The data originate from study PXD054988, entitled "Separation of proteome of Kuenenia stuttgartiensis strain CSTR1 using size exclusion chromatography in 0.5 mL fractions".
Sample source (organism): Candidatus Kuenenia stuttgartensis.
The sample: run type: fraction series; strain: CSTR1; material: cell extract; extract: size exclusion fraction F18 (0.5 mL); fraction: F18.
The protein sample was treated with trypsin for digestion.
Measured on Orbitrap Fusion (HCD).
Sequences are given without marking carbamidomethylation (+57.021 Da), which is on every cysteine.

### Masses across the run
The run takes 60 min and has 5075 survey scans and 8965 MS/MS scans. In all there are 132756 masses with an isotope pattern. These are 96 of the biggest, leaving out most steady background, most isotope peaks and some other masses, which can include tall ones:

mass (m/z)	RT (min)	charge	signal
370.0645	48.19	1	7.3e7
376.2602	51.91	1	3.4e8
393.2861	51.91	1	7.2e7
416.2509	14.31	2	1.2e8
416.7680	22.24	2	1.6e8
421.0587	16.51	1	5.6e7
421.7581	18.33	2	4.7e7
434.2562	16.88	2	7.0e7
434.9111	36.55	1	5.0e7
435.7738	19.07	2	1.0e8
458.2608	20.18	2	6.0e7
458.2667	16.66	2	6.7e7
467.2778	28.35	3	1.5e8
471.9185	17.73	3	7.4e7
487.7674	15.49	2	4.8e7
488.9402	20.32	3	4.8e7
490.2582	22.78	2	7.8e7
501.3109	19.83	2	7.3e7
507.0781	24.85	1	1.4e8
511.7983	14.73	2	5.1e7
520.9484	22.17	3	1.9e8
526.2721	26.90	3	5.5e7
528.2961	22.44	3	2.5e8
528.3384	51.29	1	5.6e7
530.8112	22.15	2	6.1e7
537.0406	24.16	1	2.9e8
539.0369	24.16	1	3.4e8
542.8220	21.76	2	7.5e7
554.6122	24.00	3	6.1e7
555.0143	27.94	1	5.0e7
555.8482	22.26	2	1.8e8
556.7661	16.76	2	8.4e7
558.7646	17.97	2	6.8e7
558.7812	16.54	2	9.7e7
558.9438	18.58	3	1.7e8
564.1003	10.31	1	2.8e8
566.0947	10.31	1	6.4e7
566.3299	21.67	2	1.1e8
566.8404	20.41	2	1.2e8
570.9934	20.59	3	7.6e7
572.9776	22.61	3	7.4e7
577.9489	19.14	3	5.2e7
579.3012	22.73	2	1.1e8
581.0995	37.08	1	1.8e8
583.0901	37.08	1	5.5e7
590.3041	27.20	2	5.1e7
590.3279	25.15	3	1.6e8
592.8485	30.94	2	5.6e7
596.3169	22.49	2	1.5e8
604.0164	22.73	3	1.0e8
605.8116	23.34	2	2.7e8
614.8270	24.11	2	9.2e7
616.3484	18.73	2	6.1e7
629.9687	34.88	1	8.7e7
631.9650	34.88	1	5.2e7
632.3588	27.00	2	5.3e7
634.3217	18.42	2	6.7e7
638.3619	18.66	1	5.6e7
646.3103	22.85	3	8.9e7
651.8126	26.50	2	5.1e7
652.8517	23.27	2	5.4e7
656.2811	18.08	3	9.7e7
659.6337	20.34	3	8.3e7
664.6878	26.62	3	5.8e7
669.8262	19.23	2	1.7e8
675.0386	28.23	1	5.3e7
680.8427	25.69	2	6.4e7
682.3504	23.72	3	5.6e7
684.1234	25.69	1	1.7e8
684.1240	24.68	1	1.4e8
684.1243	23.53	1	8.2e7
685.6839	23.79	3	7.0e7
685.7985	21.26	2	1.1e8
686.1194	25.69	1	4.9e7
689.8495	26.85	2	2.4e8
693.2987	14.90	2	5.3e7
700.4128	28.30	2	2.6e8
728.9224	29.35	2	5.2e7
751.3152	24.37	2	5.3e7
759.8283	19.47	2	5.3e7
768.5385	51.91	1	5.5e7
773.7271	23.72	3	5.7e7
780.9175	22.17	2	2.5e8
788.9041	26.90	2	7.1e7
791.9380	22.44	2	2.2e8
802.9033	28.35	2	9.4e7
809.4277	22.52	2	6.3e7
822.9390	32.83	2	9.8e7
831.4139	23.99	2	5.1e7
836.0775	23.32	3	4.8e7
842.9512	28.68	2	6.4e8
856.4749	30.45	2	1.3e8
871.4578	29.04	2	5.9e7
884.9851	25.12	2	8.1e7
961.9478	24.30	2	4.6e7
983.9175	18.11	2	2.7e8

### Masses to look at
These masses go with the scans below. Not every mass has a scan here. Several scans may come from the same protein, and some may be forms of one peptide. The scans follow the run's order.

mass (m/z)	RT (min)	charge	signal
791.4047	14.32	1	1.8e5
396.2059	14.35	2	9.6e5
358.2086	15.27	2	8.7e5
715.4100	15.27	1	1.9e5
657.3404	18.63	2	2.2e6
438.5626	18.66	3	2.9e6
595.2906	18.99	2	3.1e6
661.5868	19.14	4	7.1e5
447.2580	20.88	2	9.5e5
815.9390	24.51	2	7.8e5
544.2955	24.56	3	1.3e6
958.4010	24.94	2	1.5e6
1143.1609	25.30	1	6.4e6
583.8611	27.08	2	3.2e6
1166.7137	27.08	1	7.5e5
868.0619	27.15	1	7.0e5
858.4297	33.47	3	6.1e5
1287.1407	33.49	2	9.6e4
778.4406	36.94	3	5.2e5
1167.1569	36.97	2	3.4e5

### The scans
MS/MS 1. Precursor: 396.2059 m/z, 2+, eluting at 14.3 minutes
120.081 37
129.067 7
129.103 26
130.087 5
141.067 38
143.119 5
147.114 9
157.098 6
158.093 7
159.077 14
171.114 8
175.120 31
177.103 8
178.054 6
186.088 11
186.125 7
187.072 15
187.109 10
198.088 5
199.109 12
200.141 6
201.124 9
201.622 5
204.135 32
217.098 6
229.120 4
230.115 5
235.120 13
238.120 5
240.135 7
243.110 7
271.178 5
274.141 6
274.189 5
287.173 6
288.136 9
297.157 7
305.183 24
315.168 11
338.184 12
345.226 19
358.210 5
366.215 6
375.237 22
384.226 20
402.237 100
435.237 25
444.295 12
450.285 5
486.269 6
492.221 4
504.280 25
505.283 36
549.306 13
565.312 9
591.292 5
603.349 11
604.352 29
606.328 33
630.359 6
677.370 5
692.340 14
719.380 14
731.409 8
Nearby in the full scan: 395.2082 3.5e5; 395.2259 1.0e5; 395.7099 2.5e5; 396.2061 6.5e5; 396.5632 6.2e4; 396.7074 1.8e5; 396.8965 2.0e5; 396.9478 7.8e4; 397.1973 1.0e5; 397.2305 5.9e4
Likeliest peptide: GGAGFPTGK (99%)
Explained peaks: immonium F at 120.081, y1-H2O at 129.103, y1-NH3 at 130.087, y1 at 147.114, a3 at 158.093, b3 at 186.088, y2-H2O at 186.125, y2-NH3 at 187.109, y4 2+ at 201.622, y2 at 204.135, b4 at 243.110, y3-H2O at 287.173, y3 at 305.183, y4-H2O at 384.226, y4 at 402.237, y5 at 549.306, y6 at 606.328, y7 at 677.370

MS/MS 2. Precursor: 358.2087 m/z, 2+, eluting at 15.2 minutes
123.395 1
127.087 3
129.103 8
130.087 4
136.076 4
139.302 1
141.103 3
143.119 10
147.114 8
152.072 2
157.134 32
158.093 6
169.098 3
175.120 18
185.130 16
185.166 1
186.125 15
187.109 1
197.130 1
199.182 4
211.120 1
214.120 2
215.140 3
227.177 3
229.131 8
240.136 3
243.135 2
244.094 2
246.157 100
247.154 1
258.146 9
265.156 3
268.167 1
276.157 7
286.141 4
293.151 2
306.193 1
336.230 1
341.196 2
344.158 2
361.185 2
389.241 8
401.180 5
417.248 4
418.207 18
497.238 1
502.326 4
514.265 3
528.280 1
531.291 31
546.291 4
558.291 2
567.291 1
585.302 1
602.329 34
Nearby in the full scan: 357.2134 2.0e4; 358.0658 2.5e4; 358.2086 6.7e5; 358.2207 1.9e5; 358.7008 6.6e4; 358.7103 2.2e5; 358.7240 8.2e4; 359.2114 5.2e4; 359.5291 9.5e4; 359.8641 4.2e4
Likeliest peptide: IAIGDAR (99%)
Explained peaks: a2 at 157.134, y1-NH3 at 158.093, y1 at 175.120, b2 at 185.130, y2-NH3 at 229.131, GDA internal at 244.094, y2 at 246.157, IGD internal at 286.141, y6-NH3 2+ at 293.151, y3-NH3 at 344.158, y3 at 361.185, y4-NH3 at 401.180, y4 at 418.207, y5-NH3 at 514.265, y5 at 531.291, y6-NH3 at 585.302, y6 at 602.329

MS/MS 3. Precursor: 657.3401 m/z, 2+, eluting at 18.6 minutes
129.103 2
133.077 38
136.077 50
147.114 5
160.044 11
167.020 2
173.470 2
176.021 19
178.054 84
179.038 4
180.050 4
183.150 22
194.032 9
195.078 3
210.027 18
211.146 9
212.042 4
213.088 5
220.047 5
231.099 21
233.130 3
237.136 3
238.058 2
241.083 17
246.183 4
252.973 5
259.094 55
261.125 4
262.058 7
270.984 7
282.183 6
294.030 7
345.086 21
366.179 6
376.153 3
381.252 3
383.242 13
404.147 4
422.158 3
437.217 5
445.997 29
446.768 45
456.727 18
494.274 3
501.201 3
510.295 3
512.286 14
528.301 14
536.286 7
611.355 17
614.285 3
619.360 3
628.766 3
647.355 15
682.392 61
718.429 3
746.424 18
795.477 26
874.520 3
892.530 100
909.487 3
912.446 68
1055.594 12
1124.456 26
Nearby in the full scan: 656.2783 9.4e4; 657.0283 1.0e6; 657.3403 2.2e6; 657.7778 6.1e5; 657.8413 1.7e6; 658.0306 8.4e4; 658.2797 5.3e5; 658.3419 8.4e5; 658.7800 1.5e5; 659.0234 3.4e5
Likeliest peptide: EEYPIAVEHVK (99%)
Explained peaks: y1-H2O at 129.103, immonium Y at 136.077, y1 at 147.114, PI-CO internal at 183.150, PI internal at 211.146, a2 at 231.099, YP-CO internal at 233.130, HV internal at 237.136, b2-H2O at 241.083, y2 at 246.183, b2 at 259.094, YP internal at 261.125, PIA internal at 282.183, VEH internal at 366.179, PIAV internal at 381.252, y3 at 383.242, b3-H2O at 404.147, b3 at 422.158, AVEH internal at 437.217, y8 2+ at 446.768, y4-H2O at 494.274, b4-H2O at 501.201, PIAVE internal at 510.295, y4 at 512.286, y9 2+ at 528.301, y5 at 611.355, b5-H2O at 614.285, PIAVEH internal at 647.355, y6 at 682.392, y7 at 795.477, y8-H2O at 874.520, y8 at 892.530, y9 at 1055.594

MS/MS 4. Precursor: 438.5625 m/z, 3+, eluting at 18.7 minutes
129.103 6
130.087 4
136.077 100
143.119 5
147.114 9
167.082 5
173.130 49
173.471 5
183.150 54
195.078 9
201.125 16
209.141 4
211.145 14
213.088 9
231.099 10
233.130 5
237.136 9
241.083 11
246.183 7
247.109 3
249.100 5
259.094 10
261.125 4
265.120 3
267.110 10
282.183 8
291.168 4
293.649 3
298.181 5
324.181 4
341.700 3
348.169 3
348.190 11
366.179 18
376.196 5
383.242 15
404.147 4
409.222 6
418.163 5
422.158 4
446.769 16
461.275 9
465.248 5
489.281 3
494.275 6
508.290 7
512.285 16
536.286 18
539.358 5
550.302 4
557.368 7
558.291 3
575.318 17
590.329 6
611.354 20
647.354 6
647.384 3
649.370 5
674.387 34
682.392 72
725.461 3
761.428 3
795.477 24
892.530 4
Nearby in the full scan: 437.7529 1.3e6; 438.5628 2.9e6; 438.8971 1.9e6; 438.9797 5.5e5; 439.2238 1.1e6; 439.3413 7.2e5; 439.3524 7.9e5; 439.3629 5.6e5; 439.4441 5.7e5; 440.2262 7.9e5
The same neutral mass as scan 3, in a different charge state and at about the same time. Recurring here: scan 3's y2, y3, y4, y5, y6, y7, y8 and y8 2+.
Likeliest peptide: EEYPIAVEHVK (99%)
Explained peaks: y1-H2O at 129.103, y1-NH3 at 130.087, immonium Y at 136.077, y1 at 147.114, PI-CO internal at 183.150, HV-CO internal at 209.141, PI internal at 211.145, a2 at 231.099, YP-CO internal at 233.130, HV internal at 237.136, b2-H2O at 241.083, y2 at 246.183, EH-H2O internal at 249.100, b2 at 259.094, YP internal at 261.125, EH internal at 267.110, PIA internal at 282.183, y8 3+ at 298.181, y6 2+ at 341.700, VEH-H2O internal at 348.169, VEH internal at 366.179, y3 at 383.242, b3-H2O at 404.147, b3 at 422.158, y8 2+ at 446.769, VEHV internal at 465.248, y4-H2O at 494.275, y4 at 512.285, y5 at 611.354, PIAVEH internal at 647.354, y6 at 682.392, y7 at 795.477, y8 at 892.530

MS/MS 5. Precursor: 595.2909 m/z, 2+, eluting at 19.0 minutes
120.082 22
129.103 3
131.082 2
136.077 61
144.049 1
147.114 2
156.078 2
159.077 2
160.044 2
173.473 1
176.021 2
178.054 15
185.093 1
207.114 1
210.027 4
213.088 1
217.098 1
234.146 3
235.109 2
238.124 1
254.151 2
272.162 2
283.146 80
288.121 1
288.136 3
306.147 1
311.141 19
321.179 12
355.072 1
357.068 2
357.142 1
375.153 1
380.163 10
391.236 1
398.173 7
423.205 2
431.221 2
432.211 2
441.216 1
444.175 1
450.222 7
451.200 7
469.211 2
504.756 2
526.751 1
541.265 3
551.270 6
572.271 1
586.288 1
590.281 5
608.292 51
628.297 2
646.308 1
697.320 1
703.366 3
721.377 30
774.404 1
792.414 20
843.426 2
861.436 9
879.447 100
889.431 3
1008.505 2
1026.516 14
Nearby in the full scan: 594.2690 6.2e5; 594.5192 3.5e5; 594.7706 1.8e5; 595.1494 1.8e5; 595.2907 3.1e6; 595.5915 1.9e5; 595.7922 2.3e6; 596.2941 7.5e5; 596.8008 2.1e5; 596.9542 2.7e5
Likeliest peptide: YFSAIGTESSK (99%)
Explained peaks: immonium F at 120.082, y1-H2O at 129.103, SA-CO internal at 131.082, immonium Y at 136.077, y1 at 147.114, SA internal at 159.077, FS-CO internal at 207.114, FS-H2O internal at 217.098, y2 at 234.146, FS internal at 235.109, SAI-H2O internal at 254.151, SAI internal at 272.162, a2 at 283.146, GTE internal at 288.121, FSA-H2O internal at 288.136, FSA internal at 306.147, b2 at 311.141, y3 at 321.179, GTES internal at 375.153, b3-H2O at 380.163, b3 at 398.173, y9-H2O 2+ at 431.221, y4-H2O at 432.211, a4 at 441.216, y4 at 450.222, b4-H2O at 451.200, b4 at 469.211, y10-H2O 2+ at 504.756, y5 at 551.270, precursor-H2O 2+ at 586.288, y6-H2O at 590.281, y6 at 608.292, y7-H2O at 703.366, y7 at 721.377, y8-H2O at 774.404, y8 at 792.414, y9-H2O at 861.436, y9 at 879.447, y10-H2O at 1008.505, y10 at 1026.516

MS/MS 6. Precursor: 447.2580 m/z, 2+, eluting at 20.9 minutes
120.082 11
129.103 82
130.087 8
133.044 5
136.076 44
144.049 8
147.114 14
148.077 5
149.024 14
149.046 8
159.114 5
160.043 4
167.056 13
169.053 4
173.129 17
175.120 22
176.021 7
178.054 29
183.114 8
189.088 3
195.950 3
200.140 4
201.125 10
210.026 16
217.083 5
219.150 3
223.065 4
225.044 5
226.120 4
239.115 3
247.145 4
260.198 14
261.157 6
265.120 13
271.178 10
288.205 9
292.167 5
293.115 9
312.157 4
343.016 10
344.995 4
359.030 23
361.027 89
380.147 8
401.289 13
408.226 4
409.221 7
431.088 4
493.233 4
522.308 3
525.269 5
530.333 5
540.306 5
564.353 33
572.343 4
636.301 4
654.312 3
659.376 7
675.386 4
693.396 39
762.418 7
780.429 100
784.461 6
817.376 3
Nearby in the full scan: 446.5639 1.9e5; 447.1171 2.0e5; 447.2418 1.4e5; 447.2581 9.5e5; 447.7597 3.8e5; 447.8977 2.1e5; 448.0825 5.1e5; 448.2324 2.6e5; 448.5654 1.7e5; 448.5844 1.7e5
Likeliest peptide: ISEYILR (99%)
Explained peaks: immonium Y at 136.076, a2 at 173.129, y1 at 175.120, b2-H2O at 183.114, b2 at 201.125, y2-NH3 at 271.178, y2 at 288.205, b3-H2O at 312.157, SEY internal at 380.147, y3 at 401.289, b4 at 493.233, y4 at 564.353, y5-H2O at 675.386, y5 at 693.396, y6-H2O at 762.418, y6 at 780.429

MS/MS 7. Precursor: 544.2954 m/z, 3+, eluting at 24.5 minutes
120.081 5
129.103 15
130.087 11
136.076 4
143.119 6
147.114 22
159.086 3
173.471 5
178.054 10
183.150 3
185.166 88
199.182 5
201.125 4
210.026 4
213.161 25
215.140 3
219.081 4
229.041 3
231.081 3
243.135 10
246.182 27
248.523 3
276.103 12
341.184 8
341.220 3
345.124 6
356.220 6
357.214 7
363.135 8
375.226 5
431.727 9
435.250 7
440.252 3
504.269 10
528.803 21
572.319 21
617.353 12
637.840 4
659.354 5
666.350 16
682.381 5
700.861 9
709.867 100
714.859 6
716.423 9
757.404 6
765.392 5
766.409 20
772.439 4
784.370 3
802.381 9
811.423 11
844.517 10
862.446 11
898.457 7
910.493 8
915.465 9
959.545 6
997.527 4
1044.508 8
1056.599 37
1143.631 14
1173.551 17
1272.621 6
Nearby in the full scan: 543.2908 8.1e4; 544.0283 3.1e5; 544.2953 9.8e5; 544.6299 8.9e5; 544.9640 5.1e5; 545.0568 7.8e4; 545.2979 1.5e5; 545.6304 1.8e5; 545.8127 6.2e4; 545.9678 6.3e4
Likeliest peptide: VLSGMSPDKVIEEVK (99%)
Explained peaks: y1-H2O at 129.103, y1-NH3 at 130.087, y1 at 147.114, a2 at 185.166, LS internal at 201.125, b2 at 213.161, IE-CO internal at 215.140, MS internal at 219.081, IE internal at 243.135, y2 at 246.182, SGM internal at 276.103, PDK internal at 341.184, b4 at 357.214, SGMS internal at 363.135, y3 at 375.226, PDKV internal at 440.252, y4 at 504.269, y9 2+ at 528.803, y10 2+ at 572.319, y5 at 617.353, y11 2+ at 637.840, y12 2+ at 666.350, PDKVIE internal at 682.381, y13-H2O 2+ at 700.861, y13 2+ at 709.867, y6 at 716.423, y14-H2O 2+ at 757.404, y14 2+ at 766.409, y7 at 844.517, b9 at 915.465, y8 at 959.545, y9 at 1056.599, y10 at 1143.631

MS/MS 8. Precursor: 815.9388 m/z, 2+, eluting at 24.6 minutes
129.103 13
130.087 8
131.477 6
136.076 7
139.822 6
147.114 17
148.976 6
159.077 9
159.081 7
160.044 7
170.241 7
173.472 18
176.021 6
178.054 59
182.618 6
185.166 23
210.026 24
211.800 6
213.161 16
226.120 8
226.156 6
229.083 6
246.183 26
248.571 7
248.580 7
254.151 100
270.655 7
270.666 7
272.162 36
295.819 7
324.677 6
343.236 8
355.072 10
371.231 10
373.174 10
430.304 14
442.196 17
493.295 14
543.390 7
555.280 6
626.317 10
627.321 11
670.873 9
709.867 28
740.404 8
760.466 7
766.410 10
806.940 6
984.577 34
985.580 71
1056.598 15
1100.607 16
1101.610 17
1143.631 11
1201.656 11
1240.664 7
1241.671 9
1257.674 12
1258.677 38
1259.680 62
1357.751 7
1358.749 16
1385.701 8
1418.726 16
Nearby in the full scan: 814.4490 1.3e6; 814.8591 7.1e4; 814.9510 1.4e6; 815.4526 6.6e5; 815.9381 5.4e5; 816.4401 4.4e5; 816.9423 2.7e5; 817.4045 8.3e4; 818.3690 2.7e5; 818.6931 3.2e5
The same neutral mass as scan 7, in a different charge state and at about the same time. Recurring here: scan 7's b2, y1, y2, y9, y10, y13 2+ and y14 2+.
Likeliest peptide: VLSGMSPDKVIEEVK (90%)
Explained peaks: y1-H2O at 129.103, y1-NH3 at 130.087, y1 at 147.114, a2 at 185.166, b2 at 213.161, y2 at 246.183, y13 2+ at 709.867, y14 2+ at 766.410, precursor-H2O 2+ at 806.940, y9 at 1056.598, y10 at 1143.631, b13 at 1385.701, y13 at 1418.726
Apparently also in the isolation window: GTIVGTDPQTDIAIVK, 2+, precursor 814.45. Ions: b2 at 159.077, b3 at 272.162, b4 at 371.231, y4 at 430.304, y5 at 543.390, y9 at 984.577, y12 at 1257.674

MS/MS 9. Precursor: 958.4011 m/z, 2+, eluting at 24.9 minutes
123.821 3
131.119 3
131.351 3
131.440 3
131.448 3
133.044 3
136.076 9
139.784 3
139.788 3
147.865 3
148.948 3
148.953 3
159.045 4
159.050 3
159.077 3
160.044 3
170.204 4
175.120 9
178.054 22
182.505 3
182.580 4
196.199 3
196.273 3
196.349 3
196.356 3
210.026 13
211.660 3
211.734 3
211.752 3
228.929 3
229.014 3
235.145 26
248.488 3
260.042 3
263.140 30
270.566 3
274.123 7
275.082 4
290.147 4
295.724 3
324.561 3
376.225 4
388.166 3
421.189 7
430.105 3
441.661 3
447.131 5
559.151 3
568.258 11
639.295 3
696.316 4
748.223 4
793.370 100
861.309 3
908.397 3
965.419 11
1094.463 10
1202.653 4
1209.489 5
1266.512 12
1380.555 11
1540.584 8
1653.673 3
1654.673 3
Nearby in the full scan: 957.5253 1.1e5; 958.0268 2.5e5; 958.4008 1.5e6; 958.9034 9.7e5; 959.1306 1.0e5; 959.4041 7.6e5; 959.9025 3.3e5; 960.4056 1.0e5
Likeliest peptide: YVICNGDEGDPGAFMDR (99%)
Explained peaks: immonium C(cam) at 133.044, immonium Y at 136.076, y1 at 175.120, a2 at 235.145, b2 at 263.140, IC internal at 274.123, CN internal at 275.082, y2 at 290.147, b3 at 376.225, ICN internal at 388.166, y3 at 421.189, CNGD internal at 447.131, y4 at 568.258, y5 at 639.295, y6 at 696.316, y7 at 793.370, y8 at 908.397, y9 at 965.419, y10 at 1094.463, y11 at 1209.489, y12 at 1266.512, y13 at 1380.555, y14 at 1540.584, y15 at 1653.673, y15 iso1 at 1654.673

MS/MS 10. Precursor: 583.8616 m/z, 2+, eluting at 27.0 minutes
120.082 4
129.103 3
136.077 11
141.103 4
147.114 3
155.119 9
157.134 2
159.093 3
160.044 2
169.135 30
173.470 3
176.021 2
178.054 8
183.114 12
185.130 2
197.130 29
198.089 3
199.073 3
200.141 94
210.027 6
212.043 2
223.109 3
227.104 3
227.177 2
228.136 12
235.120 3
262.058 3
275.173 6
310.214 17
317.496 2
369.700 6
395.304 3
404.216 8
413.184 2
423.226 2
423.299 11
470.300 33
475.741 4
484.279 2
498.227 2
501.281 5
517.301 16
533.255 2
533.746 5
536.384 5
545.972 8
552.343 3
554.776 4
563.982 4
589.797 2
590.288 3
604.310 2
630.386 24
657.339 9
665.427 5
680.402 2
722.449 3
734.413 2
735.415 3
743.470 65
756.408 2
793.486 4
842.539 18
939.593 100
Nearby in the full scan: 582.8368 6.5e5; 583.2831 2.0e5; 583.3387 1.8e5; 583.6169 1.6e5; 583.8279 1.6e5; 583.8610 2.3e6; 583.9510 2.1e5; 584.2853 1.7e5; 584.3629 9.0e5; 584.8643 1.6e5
Likeliest peptide: NIPVIILEGAK (99%)
Explained peaks: y1-H2O at 129.103, y1 at 147.114, PV-CO internal at 169.135, PV internal at 197.130, a2 at 200.141, II internal at 227.177, b2 at 228.136, y3 at 275.173, IPV internal at 310.214, y4 at 404.216, IPVI internal at 423.299, y9 2+ at 470.300, y5 at 517.301, PVIIL internal at 536.384, y6 at 630.386, PVIILE internal at 665.427, y7 at 743.470, y8 at 842.539, y9 at 939.593

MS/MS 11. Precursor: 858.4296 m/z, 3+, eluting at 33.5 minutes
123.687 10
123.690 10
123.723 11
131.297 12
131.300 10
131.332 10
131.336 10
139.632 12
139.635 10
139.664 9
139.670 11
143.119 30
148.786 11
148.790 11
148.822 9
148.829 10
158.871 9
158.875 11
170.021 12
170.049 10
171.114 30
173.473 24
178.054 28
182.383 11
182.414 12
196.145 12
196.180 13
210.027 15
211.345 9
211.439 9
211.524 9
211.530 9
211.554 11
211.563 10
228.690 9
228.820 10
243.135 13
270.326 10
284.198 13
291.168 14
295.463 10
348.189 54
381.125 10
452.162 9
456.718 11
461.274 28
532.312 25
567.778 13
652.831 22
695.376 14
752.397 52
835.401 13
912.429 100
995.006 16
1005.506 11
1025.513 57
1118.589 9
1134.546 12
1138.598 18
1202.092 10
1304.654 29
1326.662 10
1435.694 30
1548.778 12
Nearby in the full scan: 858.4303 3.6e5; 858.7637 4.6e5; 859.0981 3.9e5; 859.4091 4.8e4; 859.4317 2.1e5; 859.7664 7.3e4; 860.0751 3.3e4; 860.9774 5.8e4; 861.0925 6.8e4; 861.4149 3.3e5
Likeliest peptide: AVLEGDPHSVIEGMLICGYAIGSGK (99%)
Explained peaks: a2 at 143.119, b2 at 171.114, LE internal at 243.135, b3 at 284.198, y3 at 291.168, y4 at 348.189, CGY internal at 381.125, CGYA internal at 452.162, y9 2+ at 456.718, y5 at 461.274, y6 at 532.312, b13 2+ at 652.831, y7 at 695.376, y8 at 752.397, y9 at 912.429, y19 2+ at 995.006, b10 at 1005.506, y10 at 1025.513, b11 at 1118.589, y11 at 1138.598, y23 2+ at 1202.092, b13 at 1304.654, y13 at 1326.662, b14 at 1435.694, b15 at 1548.778

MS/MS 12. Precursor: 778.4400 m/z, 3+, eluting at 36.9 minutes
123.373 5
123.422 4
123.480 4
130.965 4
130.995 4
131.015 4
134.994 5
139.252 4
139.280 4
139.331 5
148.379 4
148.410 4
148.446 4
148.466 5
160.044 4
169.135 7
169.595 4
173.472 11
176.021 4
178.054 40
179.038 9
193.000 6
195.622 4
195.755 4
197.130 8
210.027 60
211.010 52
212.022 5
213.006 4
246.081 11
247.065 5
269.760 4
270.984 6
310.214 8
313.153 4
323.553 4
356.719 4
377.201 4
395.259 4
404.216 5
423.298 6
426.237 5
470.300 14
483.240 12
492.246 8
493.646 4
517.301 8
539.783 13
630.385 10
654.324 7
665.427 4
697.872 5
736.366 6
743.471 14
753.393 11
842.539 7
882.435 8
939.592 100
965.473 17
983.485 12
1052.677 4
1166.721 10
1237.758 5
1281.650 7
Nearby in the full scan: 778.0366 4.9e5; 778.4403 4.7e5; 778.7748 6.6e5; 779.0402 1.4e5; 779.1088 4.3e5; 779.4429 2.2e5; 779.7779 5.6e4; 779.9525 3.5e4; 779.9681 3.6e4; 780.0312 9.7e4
Compared with scan 10, this peptide measures about 1166.59 Da heavier. The peaks in common include scan 10's y4, y5, y6, y7, y8, y9 and y9 2+.
Likeliest peptide: PTNINNVETLANIPVIILEGAK (99%)
Explained peaks: IPV internal at 310.214, b3 at 313.153, y4 at 404.216, IPVI internal at 423.298, b4 at 426.237, y9 2+ at 470.300, y5 at 517.301, y6 at 630.385, b6 at 654.324, PVIILE internal at 665.427, b7-NH3 at 736.366, y7 at 743.471, b7 at 753.393, y8 at 842.539, b8 at 882.435, y9 at 939.592, b9-H2O at 965.473, b9 at 983.485, y10 at 1052.677, y11 at 1166.721, y12 at 1237.758, b12 at 1281.650

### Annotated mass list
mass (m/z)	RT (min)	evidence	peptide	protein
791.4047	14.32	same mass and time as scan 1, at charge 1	GGAGFPTGK	Strongly similar to proton-translocating NADH dehydrogenase I, 51 kDa subunit (NuoF) (A0A2C9CDQ2)
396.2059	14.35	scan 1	GGAGFPTGK	Strongly similar to proton-translocating NADH dehydrogenase I, 51 kDa subunit (NuoF) (A0A2C9CDQ2)
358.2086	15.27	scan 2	IAIGDAR	Strongly similar to proton-translocating NADH dehydrogenase I, 51 kDa subunit (NuoF) (A0A2C9CDQ2)
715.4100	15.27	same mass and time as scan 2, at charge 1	IAIGDAR	Strongly similar to proton-translocating NADH dehydrogenase I, 51 kDa subunit (NuoF) (A0A2C9CDQ2)
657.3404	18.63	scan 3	EEYPIAVEHVK	Strongly similar to proton-translocating NADH dehydrogenase I, 51 kDa subunit (NuoF) (A0A2C9CDQ2)
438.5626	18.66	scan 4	EEYPIAVEHVK	Strongly similar to proton-translocating NADH dehydrogenase I, 51 kDa subunit (NuoF) (A0A2C9CDQ2)
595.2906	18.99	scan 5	YFSAIGTESSK	Strongly similar to proton-translocating NADH dehydrogenase I, 51 kDa subunit (NuoF) (A0A2C9CDQ2)
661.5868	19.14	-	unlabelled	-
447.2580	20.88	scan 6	ISEYILR	Strongly similar to proton-translocating NADH dehydrogenase I, 51 kDa subunit (NuoF) (A0A2C9CDQ2)
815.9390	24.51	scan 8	VLSGMSPDKVIEEVK	Strongly similar to proton-translocating NADH dehydrogenase I, 51 kDa subunit (NuoF) (A0A2C9CDQ2)
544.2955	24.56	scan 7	VLSGMSPDKVIEEVK	Strongly similar to proton-translocating NADH dehydrogenase I, 51 kDa subunit (NuoF) (A0A2C9CDQ2)
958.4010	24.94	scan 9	YVICNGDEGDPGAFMDR	Strongly similar to proton-translocating NADH dehydrogenase I, 51 kDa subunit (NuoF) (A0A2C9CDQ2)
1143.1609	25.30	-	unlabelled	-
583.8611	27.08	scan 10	NIPVIILEGAK	Strongly similar to proton-translocating NADH dehydrogenase I, 51 kDa subunit (NuoF) (A0A2C9CDQ2)
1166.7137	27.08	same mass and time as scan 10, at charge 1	NIPVIILEGAK	Strongly similar to proton-translocating NADH dehydrogenase I, 51 kDa subunit (NuoF) (A0A2C9CDQ2)
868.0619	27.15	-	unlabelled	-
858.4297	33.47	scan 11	AVLEGDPHSVIEGMLICGYAIGSGK	Strongly similar to proton-translocating NADH dehydrogenase I, 51 kDa subunit (NuoF) (A0A2C9CDQ2)
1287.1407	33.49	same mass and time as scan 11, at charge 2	AVLEGDPHSVIEGMLICGYAIGSGK	Strongly similar to proton-translocating NADH dehydrogenase I, 51 kDa subunit (NuoF) (A0A2C9CDQ2)
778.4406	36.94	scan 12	PTNINNVETLANIPVIILEGAK	Strongly similar to proton-translocating NADH dehydrogenase I, 51 kDa subunit (NuoF) (A0A2C9CDQ2)
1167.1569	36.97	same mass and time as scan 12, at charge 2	PTNINNVETLANIPVIILEGAK	Strongly similar to proton-translocating NADH dehydrogenase I, 51 kDa subunit (NuoF) (A0A2C9CDQ2)

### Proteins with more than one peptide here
- Scans 1, 2, 3, 4, 5, 6, 7, 8, 9, 10, 11 and 12: 10 peptides of Strongly similar to proton-translocating NADH dehydrogenase I, 51 kDa subunit (NuoF) (nuoF_2, A0A2C9CDQ2, Kuenenia stuttgartiensis). These scans cover residues 149-155, 164-178, 186-194, 208-249, 256-273 and 335-367 of its 550 residues.